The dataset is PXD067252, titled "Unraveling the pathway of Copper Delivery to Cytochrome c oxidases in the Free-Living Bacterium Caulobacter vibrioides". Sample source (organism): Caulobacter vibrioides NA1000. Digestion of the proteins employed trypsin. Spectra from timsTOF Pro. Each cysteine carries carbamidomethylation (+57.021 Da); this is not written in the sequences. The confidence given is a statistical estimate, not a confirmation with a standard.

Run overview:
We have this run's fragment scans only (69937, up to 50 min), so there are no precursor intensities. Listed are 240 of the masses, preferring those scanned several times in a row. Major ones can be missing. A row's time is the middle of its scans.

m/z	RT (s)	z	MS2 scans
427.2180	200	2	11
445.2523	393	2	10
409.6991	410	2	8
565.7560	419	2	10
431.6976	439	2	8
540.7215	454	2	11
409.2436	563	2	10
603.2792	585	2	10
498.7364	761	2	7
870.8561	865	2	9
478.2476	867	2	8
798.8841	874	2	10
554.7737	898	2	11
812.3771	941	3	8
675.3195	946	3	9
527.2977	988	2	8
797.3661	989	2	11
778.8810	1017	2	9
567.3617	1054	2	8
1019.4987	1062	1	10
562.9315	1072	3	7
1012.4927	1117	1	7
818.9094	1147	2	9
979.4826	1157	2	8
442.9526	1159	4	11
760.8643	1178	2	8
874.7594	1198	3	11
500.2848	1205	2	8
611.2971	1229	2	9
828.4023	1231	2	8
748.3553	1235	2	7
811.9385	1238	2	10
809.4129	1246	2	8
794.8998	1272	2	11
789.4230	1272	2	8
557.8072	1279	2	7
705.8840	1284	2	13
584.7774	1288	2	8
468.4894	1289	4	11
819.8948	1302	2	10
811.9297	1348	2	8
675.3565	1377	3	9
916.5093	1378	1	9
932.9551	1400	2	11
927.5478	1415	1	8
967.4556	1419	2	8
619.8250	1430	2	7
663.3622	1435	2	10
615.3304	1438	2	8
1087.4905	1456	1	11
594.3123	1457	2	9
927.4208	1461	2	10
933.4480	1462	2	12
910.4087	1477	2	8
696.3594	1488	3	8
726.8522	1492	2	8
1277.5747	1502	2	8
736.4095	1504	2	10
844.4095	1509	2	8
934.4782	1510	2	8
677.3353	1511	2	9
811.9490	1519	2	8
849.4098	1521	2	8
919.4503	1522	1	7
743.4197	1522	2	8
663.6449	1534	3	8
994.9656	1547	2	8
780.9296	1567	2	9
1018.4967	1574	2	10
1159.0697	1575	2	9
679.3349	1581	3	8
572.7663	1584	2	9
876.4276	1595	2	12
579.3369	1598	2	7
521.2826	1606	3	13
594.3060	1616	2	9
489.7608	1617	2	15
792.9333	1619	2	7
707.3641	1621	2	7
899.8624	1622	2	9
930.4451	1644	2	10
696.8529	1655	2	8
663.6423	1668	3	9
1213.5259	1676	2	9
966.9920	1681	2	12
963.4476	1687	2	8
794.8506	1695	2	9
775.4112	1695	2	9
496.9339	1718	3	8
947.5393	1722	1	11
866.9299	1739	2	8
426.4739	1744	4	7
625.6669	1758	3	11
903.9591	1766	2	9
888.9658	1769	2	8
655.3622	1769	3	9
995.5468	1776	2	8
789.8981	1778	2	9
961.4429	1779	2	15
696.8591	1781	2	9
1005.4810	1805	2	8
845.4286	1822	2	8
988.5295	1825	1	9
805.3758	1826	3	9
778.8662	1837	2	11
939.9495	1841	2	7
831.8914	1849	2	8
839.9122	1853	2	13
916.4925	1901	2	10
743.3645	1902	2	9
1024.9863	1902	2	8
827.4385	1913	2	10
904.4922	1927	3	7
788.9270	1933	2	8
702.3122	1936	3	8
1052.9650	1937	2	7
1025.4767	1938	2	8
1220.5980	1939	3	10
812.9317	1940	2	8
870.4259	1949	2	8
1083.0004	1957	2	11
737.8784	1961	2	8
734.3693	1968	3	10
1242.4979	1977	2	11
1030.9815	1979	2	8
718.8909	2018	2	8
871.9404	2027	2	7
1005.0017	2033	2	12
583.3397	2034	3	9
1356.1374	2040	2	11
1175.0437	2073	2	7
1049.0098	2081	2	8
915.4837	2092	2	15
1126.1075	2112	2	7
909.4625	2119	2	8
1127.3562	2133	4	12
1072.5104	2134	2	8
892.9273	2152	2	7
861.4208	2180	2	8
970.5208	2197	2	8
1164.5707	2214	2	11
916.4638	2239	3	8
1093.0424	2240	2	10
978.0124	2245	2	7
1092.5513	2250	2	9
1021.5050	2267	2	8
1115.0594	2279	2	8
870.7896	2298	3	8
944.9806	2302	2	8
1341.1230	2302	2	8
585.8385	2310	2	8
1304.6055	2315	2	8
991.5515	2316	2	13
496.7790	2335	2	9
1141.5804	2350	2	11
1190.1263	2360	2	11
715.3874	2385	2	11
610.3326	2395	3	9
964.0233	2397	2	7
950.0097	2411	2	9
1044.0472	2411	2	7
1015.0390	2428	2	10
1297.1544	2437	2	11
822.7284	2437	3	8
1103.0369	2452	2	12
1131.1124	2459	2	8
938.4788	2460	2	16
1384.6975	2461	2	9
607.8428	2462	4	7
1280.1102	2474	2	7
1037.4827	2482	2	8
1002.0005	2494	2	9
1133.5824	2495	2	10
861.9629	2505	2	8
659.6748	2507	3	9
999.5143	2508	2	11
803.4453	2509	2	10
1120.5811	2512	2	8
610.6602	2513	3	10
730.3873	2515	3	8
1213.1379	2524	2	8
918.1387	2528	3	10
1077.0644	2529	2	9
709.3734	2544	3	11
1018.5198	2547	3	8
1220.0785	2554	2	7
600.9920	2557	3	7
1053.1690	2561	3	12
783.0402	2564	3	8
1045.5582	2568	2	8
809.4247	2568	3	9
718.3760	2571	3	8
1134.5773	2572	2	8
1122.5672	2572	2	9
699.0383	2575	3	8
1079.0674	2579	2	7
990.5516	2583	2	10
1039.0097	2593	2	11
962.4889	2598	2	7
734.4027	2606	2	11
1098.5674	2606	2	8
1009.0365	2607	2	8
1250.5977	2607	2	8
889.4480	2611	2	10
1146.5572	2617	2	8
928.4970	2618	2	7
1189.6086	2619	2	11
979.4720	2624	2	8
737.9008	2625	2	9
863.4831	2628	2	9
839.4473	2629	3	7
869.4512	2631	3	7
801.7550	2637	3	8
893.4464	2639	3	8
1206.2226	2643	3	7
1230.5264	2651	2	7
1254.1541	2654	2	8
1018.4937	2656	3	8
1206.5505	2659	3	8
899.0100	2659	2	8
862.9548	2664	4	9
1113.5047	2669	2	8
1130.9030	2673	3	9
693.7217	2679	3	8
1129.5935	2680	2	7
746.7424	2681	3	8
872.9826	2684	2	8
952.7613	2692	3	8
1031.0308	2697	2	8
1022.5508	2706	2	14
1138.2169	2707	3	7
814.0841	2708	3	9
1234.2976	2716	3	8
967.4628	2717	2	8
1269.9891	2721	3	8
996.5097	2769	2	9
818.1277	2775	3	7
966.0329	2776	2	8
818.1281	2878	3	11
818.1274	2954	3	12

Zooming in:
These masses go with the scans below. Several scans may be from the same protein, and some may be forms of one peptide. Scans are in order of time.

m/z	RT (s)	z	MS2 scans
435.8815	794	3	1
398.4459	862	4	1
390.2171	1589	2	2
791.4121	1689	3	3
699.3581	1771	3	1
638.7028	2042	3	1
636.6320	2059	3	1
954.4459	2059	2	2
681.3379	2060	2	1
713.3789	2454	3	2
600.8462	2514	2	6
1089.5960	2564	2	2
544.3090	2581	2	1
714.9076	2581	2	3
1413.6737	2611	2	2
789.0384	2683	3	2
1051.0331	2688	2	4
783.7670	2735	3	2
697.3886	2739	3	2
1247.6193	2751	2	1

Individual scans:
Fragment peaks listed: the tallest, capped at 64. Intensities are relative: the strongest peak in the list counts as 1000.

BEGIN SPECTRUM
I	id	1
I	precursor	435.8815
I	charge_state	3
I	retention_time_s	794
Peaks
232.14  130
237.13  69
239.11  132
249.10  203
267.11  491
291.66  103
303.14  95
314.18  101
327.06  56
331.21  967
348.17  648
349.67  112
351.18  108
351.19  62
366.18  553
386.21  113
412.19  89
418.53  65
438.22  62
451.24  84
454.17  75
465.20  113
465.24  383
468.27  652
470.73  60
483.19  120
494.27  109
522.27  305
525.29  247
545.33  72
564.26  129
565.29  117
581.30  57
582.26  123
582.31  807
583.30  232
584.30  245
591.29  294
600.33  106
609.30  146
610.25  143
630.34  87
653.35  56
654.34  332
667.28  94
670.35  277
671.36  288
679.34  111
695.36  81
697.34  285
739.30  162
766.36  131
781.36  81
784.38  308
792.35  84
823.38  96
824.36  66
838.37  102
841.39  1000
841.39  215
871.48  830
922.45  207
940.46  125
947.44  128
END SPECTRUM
Proposed sequence: HEVVGSDGGHVGR [firm]
Protein: DUF2171 domain-containing protein (CCNA_01601, A0A0H3C7U6)
What each peak is:
232.14,y2
331.21,y3
468.27,y4
525.29,y5
582.31,y6
291.66,y6++
697.34,y7
784.38,y8
841.39,y9
940.46,y10
470.73,y10++
267.11,b2
366.18,b3
465.24,b4
522.27,b5
609.30,b6
781.36,b8
838.37,b9
314.18,y3-NH3
451.24,y4-NH3
565.29,y6-NH3
679.34,y7-H2O
766.36,y8-H2O
823.38,y9-H2O
824.36,y9-NH3
412.19,y9-H2O++
922.45,y10-H2O
249.10,b2-H2O
348.17,b3-H2O
591.29,b6-H2O
239.11,a2
581.30,a6
237.13,int HV
351.18,int GGHV

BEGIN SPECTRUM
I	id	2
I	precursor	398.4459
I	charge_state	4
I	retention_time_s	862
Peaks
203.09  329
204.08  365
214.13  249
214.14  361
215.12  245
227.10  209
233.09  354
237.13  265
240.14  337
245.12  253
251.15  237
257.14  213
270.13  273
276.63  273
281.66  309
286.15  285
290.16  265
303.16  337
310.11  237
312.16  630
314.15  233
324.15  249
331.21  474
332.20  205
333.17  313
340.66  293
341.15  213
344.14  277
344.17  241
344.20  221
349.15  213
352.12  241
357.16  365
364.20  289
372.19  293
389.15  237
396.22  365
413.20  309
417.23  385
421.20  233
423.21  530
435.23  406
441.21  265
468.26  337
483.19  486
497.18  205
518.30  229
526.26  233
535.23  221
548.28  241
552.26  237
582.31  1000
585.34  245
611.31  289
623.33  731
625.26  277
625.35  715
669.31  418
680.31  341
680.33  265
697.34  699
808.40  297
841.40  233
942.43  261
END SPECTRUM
Compared with scan 1, the neutral mass is about 285.13 Da heavier. Shared peaks include scan 1's y3, y4, y6, y7 and y9.
Proposed sequence: ERHEVVGSDGGHVGR [good]
Protein: DUF2171 domain-containing protein (CCNA_01601, A0A0H3C7U6)
What each peak is:
331.21,y3
468.26,y4
582.31,y6
697.34,y7
841.40,y9
421.20,y9++
286.15,b2
423.21,b3
552.26,b4
276.63,b4++
680.33,b13++
214.13,y2-H2O
215.12,y2-NH3
680.31,y7-NH3
340.66,y7-NH3++
535.23,b4-NH3

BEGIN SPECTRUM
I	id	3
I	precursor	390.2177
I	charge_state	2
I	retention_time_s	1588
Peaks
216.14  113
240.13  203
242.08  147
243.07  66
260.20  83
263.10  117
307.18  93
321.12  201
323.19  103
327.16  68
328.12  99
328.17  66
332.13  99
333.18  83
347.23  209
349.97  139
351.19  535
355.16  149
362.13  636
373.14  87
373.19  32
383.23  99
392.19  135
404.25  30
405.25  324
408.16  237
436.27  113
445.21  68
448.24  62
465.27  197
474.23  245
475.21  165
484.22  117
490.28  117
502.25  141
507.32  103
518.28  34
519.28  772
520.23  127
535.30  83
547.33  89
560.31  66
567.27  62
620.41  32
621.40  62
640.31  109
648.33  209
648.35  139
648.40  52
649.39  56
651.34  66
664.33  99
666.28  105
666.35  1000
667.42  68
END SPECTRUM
Proposed sequence: IFDGSLK [firm]
Protein: Elongation factor 4 (lepA, B8H2Z7)
What each peak is:
260.20,y2
347.23,y3
404.25,y4
519.28,y5
666.35,y6
520.23,b5
502.25,y5-NH3
648.33,y6-H2O

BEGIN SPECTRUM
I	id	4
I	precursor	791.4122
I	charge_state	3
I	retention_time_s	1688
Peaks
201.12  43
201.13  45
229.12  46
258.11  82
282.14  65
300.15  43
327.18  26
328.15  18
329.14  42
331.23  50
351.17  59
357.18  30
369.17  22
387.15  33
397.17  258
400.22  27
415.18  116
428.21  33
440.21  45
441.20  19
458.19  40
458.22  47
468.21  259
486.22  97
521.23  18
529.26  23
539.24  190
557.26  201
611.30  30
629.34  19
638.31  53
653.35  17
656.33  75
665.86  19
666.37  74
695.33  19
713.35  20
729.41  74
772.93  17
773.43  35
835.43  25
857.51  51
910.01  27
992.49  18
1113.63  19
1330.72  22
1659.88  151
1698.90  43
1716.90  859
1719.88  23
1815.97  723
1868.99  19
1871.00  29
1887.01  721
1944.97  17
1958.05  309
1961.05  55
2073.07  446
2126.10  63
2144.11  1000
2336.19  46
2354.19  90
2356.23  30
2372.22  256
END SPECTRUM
Proposed sequence: EVADAAVGDTITDEKKPTAEALK [firm]
Protein: Elongation factor 4 (lepA, B8H2Z7)
What each peak is:
331.23,y3
729.41,y7
857.51,y8
1330.72,y12
665.86,y12++
772.93,y14++
1659.88,y15
1716.90,y16
1815.97,y17
1887.01,y18
1958.05,y19
2073.07,y20
2144.11,y21
229.12,b2
300.15,b3
415.18,b4
486.22,b5
557.26,b6
656.33,b7
713.35,b8
1698.90,y16-H2O
1868.99,y18-H2O
2126.10,y21-H2O
282.14,b3-H2O
397.17,b4-H2O
468.21,b5-H2O
539.24,b6-H2O
638.31,b7-H2O
695.33,b8-H2O
201.13,a2
458.22,a5
529.26,a6
2372.22,parent
258.11,int ADA
357.18,int VADA

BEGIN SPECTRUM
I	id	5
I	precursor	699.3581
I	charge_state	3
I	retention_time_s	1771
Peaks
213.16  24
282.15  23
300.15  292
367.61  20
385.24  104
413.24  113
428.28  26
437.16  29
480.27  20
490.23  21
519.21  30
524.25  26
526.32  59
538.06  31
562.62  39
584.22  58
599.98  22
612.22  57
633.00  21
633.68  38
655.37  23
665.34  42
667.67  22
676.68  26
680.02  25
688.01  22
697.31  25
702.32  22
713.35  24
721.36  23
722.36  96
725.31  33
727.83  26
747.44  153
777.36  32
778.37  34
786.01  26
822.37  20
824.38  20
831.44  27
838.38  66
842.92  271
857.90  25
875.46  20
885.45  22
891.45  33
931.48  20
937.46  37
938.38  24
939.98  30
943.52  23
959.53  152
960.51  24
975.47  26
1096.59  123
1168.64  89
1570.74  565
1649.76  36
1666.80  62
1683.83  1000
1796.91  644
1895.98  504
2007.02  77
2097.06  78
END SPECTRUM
Proposed sequence: AEVIIENCAHPDYRPALK [firm]
Protein: Succinyl-CoA:coenzyme A transferase (CCNA_03840, A0A0H3CG62)
What each peak is:
428.28,y4
747.44,y6
959.53,y8
480.27,y8++
1096.59,y9
721.36,y12++
1570.74,y13
1683.83,y14
1796.91,y15
1895.98,y16
300.15,b3
413.24,b4
526.32,b5
655.37,b6
975.47,b17++
777.36,y13-NH3++
1666.80,y14-NH3
939.98,y16-NH3++
2007.02,y17-H2O
282.15,b3-H2O
385.24,a4

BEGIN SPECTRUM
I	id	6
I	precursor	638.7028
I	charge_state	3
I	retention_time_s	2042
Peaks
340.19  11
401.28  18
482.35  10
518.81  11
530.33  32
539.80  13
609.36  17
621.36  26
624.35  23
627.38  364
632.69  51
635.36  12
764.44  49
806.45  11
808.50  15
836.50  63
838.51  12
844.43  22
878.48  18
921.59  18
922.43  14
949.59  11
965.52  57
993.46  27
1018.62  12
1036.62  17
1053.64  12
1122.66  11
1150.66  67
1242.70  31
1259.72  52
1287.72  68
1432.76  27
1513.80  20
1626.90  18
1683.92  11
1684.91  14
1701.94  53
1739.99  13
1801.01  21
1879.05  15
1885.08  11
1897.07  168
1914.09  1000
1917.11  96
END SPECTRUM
Proposed sequence: LVLRPQEISNHPELIR [firm]
Protein: Succinyl-CoA:coenzyme A transferase (CCNA_03840, A0A0H3CG62)
What each peak is:
401.28,y3
530.33,y4
627.38,y5
764.44,y6
878.48,y7
965.52,y8
539.80,y9++
1432.76,y12
1701.94,y14
1801.01,y15
482.35,b4
836.50,b7
949.59,b8
1036.62,b9
518.81,b9++
1150.66,b10
1287.72,b11
1513.80,b13
1626.90,b14
1739.99,b15
1683.92,y14-H2O
1684.91,y14-NH3
635.36,b11-H2O++
808.50,a7
921.59,a8
1122.66,a10
1259.72,a11
632.69,parent-H2O+++
1914.09,parent
340.19,int PEL

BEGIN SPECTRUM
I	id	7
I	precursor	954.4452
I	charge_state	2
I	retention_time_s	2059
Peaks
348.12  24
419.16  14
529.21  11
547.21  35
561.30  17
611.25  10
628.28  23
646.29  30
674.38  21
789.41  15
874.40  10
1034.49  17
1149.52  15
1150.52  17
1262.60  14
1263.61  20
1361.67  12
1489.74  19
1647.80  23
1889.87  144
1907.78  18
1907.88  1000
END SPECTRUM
Proposed sequence: EMSAQVLDNMDIEKER [firm]
Protein: Elongation factor 4 (lepA, B8H2Z7)
What each peak is:
561.30,y4
674.38,y5
789.41,y6
1034.49,y8
1149.52,y9
1262.60,y10
1361.67,y11
1489.74,y12
1647.80,y14
348.12,b3
419.16,b4
547.21,b5
646.29,b6
874.40,b8
529.21,b5-H2O
628.28,b6-H2O
1907.88,parent
1150.52,y9 isotope
1263.61,y10 isotope

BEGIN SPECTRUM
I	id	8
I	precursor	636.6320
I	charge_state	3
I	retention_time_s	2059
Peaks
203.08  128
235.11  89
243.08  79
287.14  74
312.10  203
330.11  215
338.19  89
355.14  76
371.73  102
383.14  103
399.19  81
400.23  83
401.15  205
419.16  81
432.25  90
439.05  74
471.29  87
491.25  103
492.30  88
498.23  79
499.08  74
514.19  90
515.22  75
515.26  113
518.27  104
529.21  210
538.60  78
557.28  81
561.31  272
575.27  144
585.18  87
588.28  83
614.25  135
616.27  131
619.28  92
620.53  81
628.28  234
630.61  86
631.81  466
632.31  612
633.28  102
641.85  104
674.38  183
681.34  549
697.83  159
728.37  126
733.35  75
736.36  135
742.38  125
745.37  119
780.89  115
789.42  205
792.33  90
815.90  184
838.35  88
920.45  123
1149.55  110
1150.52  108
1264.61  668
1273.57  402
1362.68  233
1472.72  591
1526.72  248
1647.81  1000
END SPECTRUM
The same neutral mass as scan 7, in a different charge state and at about the same time. Shared peaks include that scan's b4, y4, y5, y6 and y14.
Proposed sequence: EMSAQVLDNMDIEKER [firm]
Protein: Elongation factor 4 (lepA, B8H2Z7)
What each peak is:
432.25,y3
561.31,y4
674.38,y5
789.42,y6
920.45,y7
575.27,y9++
631.81,y10++
681.34,y11++
745.37,y12++
780.89,y13++
1647.81,y14
419.16,b4
1472.72,y12-NH3
736.36,y12-H2O++
815.90,y14-NH3++
243.08,b2-H2O
330.11,b3-H2O
401.15,b4-H2O
529.21,b5-H2O
628.28,b6-H2O
632.31,y10++ isotope

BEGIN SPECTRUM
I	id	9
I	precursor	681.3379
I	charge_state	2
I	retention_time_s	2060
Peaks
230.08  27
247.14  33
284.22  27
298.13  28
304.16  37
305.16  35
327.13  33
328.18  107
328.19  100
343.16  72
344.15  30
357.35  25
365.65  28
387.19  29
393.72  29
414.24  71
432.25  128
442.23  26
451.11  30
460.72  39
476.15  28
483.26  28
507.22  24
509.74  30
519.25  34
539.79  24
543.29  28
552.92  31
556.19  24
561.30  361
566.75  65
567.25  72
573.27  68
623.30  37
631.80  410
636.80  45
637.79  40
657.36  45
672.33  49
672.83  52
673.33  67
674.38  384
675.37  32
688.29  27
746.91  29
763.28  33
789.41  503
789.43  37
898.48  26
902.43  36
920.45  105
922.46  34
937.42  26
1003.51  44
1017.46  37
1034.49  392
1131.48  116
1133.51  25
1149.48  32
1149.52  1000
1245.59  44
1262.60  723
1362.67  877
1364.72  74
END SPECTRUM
Compared with scan 8, this peptide measures about 546.21 Da lighter. Recurring here: that scan's y3, y4, y5, y6, y7 and y10++.
Proposed sequence: VLDNMDIEKER [firm]
Protein: Elongation factor 4 (lepA, B8H2Z7)
What each peak is:
304.16,y2
432.25,y3
561.30,y4
674.38,y5
789.41,y6
920.45,y7
460.72,y7++
1034.49,y8
1149.52,y9
1262.60,y10
631.80,y10++
328.18,b3
442.23,b4
573.27,b5
688.29,b6
543.29,y4-H2O
657.36,y5-NH3
902.43,y7-H2O
1017.46,y8-NH3
566.75,y9-NH3++
1245.59,y10-NH3
623.30,y10-NH3++
414.24,a4
672.33,parent-H2O++
672.83,parent-NH3++
230.08,int DN
343.16,int LDN
387.19,int EKE
476.15,int DNMD
567.25,y9-NH3++ isotope
673.33,parent-NH3++ isotope

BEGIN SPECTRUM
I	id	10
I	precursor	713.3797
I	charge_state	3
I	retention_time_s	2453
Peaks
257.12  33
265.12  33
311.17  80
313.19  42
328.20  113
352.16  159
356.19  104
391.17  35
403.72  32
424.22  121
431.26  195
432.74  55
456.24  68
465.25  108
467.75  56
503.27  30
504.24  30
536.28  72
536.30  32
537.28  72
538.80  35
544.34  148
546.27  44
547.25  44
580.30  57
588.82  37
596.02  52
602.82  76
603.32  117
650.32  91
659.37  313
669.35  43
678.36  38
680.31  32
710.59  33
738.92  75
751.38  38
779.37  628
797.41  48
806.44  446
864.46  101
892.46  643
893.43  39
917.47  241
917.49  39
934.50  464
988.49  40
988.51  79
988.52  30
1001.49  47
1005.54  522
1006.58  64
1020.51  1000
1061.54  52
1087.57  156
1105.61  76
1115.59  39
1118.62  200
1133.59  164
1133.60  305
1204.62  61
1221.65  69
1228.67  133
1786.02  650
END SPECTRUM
Proposed sequence: VDHIAGGEIQLAQFDLGGGLK [firm]
Protein: DUF2171 domain-containing protein (CCNA_01601, A0A0H3C7U6)
What each peak is:
431.26,y5
544.34,y6
659.37,y7
806.44,y8
403.72,y8++
934.50,y9
467.75,y9++
1005.54,y10
503.27,y10++
1118.62,y11
352.16,b3
465.25,b4
536.28,b5
650.32,b7
779.37,b8
892.46,b9
1020.51,b10
1133.60,b11
1204.62,b12
602.82,b12++
917.47,y9-NH3
988.51,y10-NH3
1228.67,y12-H2O
1115.59,b11-H2O
751.38,a8
864.46,a9
313.19,int QLA
504.24,int QFDL

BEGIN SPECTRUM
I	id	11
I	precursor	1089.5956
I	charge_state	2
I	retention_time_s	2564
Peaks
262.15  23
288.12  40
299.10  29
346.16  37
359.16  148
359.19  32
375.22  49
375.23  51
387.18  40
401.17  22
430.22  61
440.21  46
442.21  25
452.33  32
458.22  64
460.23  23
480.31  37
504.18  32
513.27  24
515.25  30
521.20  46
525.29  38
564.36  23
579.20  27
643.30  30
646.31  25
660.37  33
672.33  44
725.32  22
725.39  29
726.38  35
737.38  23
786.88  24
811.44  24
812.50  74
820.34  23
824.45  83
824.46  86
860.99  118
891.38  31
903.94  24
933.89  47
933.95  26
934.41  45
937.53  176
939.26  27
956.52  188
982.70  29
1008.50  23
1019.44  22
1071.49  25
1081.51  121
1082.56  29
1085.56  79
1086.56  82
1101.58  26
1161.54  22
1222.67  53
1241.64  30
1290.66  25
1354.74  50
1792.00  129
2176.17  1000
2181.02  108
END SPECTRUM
Proposed sequence: SEAVAPVAVLGVEPQGIDAISR [good]
Protein: ABC-type transport system involved in lipoprotein release, permease component LolE (lolE, A0A0H3C6Z9)
What each peak is:
262.15,y2
375.23,y3
956.52,y9
1085.56,y10
1241.64,y12
1354.74,y13
860.99,y17++
1792.00,y18
288.12,b3
387.18,b4
458.22,b5
725.39,b8
824.45,b9
937.53,b10
1222.67,b13
440.21,b5-H2O
359.19,a4
1086.56,y10 isotope

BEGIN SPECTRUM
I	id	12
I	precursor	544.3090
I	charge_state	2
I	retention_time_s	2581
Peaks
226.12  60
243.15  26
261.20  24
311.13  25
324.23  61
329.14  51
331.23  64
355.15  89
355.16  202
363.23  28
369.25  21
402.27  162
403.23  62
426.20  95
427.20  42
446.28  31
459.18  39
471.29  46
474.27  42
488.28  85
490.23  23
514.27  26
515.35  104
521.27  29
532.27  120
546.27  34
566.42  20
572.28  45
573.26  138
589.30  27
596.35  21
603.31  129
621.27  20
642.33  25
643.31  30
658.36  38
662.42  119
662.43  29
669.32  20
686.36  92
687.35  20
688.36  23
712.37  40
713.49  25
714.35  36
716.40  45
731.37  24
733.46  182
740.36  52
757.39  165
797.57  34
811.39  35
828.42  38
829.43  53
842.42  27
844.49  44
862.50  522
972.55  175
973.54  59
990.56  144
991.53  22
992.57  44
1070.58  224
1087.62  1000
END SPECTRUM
Proposed sequence: PQEAFIAALK [firm]
Protein: Elongation factor 4 (lepA, B8H2Z7)
What each peak is:
331.23,y3
402.27,y4
515.35,y5
662.42,y6
733.46,y7
862.50,y8
990.56,y9
226.12,b2
355.16,b3
426.20,b4
573.26,b5
686.36,b6
757.39,b7
828.42,b8
844.49,y8-H2O
972.55,y9-H2O
973.54,y9-NH3
669.32,b6-NH3
740.36,b7-NH3
811.39,b8-NH3
658.36,a6
1087.62,parent
311.13,int QEA-H2O
329.14,int QEA
403.23,int AFIA

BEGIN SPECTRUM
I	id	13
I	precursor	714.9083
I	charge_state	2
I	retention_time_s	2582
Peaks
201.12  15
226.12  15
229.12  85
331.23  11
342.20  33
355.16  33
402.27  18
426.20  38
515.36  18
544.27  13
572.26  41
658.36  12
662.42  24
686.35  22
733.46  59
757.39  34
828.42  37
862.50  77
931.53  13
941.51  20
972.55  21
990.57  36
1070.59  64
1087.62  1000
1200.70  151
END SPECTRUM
Relative to scan 12, the neutral mass is about 341.20 Da heavier. The peaks in common include that scan's y3, y4, y5, y6, y7, y8 and y9.
Proposed sequence: VEIPQEAFIAALK [firm]
Protein: Elongation factor 4 (lepA, B8H2Z7)
What each peak is:
331.23,y3
402.27,y4
515.36,y5
662.42,y6
733.46,y7
862.50,y8
990.57,y9
1087.62,y10
1200.70,y11
229.12,b2
342.20,b3
972.55,y9-H2O
1070.59,y10-NH3
201.12,a2
226.12,int PQ
355.16,int PQE
426.20,int PQEA
686.35,int PQEAFI

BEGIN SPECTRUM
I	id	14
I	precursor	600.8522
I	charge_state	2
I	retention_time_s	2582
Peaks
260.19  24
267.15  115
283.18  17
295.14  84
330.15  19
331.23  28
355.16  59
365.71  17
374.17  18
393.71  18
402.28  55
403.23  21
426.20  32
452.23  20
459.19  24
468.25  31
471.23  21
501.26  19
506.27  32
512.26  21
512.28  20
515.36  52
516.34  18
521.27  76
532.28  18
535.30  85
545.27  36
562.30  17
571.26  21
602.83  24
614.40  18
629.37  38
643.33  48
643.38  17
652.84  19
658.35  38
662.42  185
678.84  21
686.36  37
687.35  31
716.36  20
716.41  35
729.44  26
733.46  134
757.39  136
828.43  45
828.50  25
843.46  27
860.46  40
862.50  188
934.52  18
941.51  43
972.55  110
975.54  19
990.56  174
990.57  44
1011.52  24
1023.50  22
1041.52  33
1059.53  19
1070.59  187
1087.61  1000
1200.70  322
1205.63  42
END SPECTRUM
Compared with scan 12, the neutral mass is about 113.09 Da heavier. Recurring here: scan 12's y3, y4, y6, y7, y8 and y9. Moved by the same mass: that scan's b3 to 468.25 (b4 here), b8 to 941.51 (b9 here).
Proposed sequence: IPQEAFIAALK [firm]
Protein: Elongation factor 4 (lepA, B8H2Z7)
What each peak is:
331.23,y3
402.28,y4
662.42,y6
733.46,y7
862.50,y8
990.56,y9
1087.61,y10
468.25,b4
941.51,b9
972.55,y9-H2O
1070.59,y10-NH3
521.27,b5-H2O
1200.70,parent
355.16,int PQE
403.23,int AFIA
426.20,int PQEA

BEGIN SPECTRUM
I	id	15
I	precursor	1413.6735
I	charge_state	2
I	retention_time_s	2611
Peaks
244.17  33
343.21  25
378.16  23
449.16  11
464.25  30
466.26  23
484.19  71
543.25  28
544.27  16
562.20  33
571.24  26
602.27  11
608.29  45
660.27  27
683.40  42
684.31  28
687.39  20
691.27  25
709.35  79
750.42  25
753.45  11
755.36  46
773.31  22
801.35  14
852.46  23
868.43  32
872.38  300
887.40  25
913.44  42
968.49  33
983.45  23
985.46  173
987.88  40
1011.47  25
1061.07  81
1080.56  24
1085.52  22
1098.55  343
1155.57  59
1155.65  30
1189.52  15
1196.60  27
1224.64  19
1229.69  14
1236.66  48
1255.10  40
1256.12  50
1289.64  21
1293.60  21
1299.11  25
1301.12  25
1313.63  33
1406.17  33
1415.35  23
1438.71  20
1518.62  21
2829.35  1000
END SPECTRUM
Proposed sequence: VMSPEDAAALIGPGETVGMSGFTGSGYPK [good]
Protein: Succinyl-CoA:coenzyme A transferase (CCNA_03840, A0A0H3CG62)
What each peak is:
244.17,y2
464.25,y4
608.29,y6
709.35,y7
913.44,y9
1255.10,y26++
801.35,b8
872.38,b9
985.46,b10
1098.55,b11
1155.57,b12
983.45,y10-NH3

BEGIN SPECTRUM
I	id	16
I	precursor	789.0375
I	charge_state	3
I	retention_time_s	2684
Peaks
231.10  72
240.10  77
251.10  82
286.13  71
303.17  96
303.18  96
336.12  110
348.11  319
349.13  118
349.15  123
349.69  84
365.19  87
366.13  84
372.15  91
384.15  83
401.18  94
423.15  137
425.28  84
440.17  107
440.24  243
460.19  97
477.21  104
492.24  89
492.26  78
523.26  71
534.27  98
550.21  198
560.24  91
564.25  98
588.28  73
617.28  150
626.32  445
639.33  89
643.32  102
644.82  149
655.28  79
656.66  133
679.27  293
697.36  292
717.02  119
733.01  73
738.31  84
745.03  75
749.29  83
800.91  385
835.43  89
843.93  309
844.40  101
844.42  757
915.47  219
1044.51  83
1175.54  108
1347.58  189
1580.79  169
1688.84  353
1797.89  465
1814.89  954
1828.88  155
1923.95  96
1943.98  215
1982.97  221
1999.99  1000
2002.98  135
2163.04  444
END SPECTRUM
Proposed sequence: DSYGQQSPTLLMEAFAWHQR [firm]
Protein: Succinyl-CoA:coenzyme A transferase (CCNA_03840, A0A0H3CG62)
What each peak is:
303.18,y2
440.24,y3
626.32,y4
697.36,y5
844.42,y6
915.47,y7
1044.51,y8
1175.54,y9
588.28,y9++
644.82,y10++
843.93,y14++
1814.89,y15
1999.99,y17
2163.04,y18
366.13,b3
423.15,b4
679.27,b6
835.43,y14-NH3++
1797.89,y15-NH3
1982.97,y17-NH3
348.11,b3-H2O
401.18,int GQQS
425.28,int PTLL
477.21,int YGQQ

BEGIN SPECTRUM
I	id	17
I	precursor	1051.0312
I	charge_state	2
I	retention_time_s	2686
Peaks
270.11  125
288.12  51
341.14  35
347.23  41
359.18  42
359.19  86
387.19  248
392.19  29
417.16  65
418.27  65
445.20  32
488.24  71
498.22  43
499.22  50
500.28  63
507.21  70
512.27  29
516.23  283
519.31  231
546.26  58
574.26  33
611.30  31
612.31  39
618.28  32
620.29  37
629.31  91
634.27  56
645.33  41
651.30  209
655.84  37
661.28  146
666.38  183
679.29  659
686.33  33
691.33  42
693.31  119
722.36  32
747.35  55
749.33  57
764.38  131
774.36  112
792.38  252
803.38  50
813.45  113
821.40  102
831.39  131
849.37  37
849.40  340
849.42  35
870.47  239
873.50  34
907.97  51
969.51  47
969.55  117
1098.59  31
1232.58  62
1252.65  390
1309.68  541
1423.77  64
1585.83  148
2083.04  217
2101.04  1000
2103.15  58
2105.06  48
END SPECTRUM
Proposed sequence: ATDVEYLGPGEVGFFTASIK [firm]
Protein: Elongation factor 4 (lepA, B8H2Z7)
What each peak is:
347.23,y3
418.27,y4
519.31,y5
666.38,y6
813.45,y7
870.47,y8
969.55,y9
1098.59,y10
1252.65,y12
1309.68,y13
1585.83,y15
288.12,b3
387.19,b4
516.23,b5
679.29,b6
792.38,b7
849.40,b8
849.42,y16-NH3++
270.11,b3-H2O
498.22,b5-H2O
661.28,b6-H2O
774.36,b7-H2O
831.39,b8-H2O
359.19,a4
651.30,a6
764.38,a7
821.40,a8
2101.04,parent
341.14,int GPGE
445.20,int TDVE
507.21,int DVEY

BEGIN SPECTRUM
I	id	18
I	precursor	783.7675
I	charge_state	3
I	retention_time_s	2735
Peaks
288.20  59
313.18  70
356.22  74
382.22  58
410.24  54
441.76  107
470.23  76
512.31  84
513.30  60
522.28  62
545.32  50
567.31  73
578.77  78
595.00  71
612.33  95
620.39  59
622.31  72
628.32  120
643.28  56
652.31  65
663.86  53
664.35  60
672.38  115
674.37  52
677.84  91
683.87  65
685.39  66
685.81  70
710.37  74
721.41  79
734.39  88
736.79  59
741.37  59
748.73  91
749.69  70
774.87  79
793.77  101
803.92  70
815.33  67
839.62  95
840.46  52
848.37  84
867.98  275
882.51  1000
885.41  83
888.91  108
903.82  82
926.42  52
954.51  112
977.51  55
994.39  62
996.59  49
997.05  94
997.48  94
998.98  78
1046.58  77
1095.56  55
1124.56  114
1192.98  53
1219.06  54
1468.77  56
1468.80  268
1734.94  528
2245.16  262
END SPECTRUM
Proposed sequence: MKELIPQHMFVIPIQAAIGGR [good]
Protein: Elongation factor 4 (lepA, B8H2Z7)
What each peak is:
672.38,y7
882.51,y9
441.76,y9++
1734.94,y16
867.98,y16++
840.46,b7
977.51,b8
628.32,b10++
734.39,b12++
410.24,int PIQA

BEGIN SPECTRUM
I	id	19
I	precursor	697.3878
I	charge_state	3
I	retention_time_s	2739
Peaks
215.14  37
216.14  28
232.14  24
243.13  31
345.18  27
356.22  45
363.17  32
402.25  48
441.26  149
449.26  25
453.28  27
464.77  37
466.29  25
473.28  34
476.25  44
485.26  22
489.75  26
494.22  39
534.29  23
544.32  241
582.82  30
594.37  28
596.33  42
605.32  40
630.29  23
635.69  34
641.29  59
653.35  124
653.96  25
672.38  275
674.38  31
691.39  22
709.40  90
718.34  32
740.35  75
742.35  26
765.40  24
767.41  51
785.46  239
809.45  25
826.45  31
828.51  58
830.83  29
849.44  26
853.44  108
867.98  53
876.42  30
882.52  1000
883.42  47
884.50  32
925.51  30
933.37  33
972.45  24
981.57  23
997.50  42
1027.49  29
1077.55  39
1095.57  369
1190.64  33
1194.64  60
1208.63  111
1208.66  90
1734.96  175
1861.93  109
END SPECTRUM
Against scan 18, this peptide measures about 259.14 Da lighter. Shared peaks include scan 18's y7, y9, y16 and y16++.
Proposed sequence: ELIPQHMFVIPIQAAIGGR [firm]
Protein: Elongation factor 4 (lepA, B8H2Z7)
What each peak is:
232.14,y2
473.28,y5
544.32,y6
672.38,y7
785.46,y8
882.52,y9
1734.96,y16
867.98,y16++
243.13,b2
356.22,b3
849.44,b7
1095.57,b9
1208.66,b10
653.35,b11++
809.45,b14++
489.75,b8-H2O++
1077.55,b9-H2O
1190.64,b10-H2O
765.40,b13-NH3++
215.14,a2
691.39,parent-H2O+++
363.17,int PQH
740.35,int PQHMFV

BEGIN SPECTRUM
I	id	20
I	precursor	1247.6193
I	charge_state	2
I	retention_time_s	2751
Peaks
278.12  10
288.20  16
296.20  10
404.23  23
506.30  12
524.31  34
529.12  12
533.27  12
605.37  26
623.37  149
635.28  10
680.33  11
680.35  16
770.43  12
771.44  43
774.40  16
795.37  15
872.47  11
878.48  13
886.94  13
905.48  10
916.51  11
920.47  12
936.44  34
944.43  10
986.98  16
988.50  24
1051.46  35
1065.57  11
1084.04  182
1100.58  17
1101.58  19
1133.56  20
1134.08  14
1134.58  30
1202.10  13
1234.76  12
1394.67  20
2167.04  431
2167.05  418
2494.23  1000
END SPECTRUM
Proposed sequence: EVVPVVFCGLFPVDAADFEDLR [good]
Protein: Elongation factor 4 (lepA, B8H2Z7)
What each peak is:
936.44,y8
1051.46,y9
1394.67,y12
2167.05,y19
1084.04,y19++
1133.56,y20++
524.31,b5
623.37,b6
770.43,b7
1100.58,b10
506.30,b5-H2O
605.37,b6-H2O
2494.23,parent
296.20,int VVP
1101.58,b10 isotope

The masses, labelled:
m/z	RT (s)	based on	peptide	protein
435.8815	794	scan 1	HEVVGSDGGHVGR	DUF2171 domain-containing protein (A0A0H3C7U6)
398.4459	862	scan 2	ERHEVVGSDGGHVGR	DUF2171 domain-containing protein (A0A0H3C7U6)
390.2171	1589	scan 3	IFDGSLK	lepA
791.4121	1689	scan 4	EVADAAVGDTITDEKKPTAEALK	lepA
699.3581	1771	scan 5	AEVIIENCAHPDYRPALK	Succinyl-CoA:coenzyme A transferase (A0A0H3CG62)
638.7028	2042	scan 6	LVLRPQEISNHPELIR	Succinyl-CoA:coenzyme A transferase (A0A0H3CG62)
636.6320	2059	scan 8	EMSAQVLDNMDIEKER	lepA
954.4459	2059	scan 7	EMSAQVLDNMDIEKER	lepA
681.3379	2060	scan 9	VLDNMDIEKER	lepA
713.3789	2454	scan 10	VDHIAGGEIQLAQFDLGGGLK	DUF2171 domain-containing protein (A0A0H3C7U6)
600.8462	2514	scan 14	IPQEAFIAALK	lepA
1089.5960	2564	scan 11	SEAVAPVAVLGVEPQGIDAISR	lolE
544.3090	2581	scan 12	PQEAFIAALK	lepA
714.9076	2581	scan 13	VEIPQEAFIAALK	lepA
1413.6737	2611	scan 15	VMSPEDAAALIGPGETVGMSGFTGSGYPK	Succinyl-CoA:coenzyme A transferase (A0A0H3CG62)
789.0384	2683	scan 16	DSYGQQSPTLLMEAFAWHQR	Succinyl-CoA:coenzyme A transferase (A0A0H3CG62)
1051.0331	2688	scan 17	ATDVEYLGPGEVGFFTASIK	lepA
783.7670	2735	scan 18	MKELIPQHMFVIPIQAAIGGR	lepA
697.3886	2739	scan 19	ELIPQHMFVIPIQAAIGGR	lepA
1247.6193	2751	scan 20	EVVPVVFCGLFPVDAADFEDLR	lepA

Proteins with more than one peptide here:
- Scans 1, 2 and 10: 3 peptides of DUF2171 domain-containing protein (CCNA_01601, A0A0H3C7U6). These scans cover residues 9-44 of its 78 residues.
- Scans 3, 4, 7, 8, 9, 12, 13, 14, 17, 18, 19 and 20: 11 peptides of Elongation factor 4 (lepA, B8H2Z7). These scans cover residues 40-55, 217-223, 249-291, 295-316, 520-540 and 586-598 of its 602 residues.
- Scans 5, 6, 15 and 16: 4 peptides of Succinyl-CoA:coenzyme A transferase (CCNA_03840, A0A0H3CG62). These scans cover residues 25-53, 348-363, 460-477 and 486-505 of its 514 residues.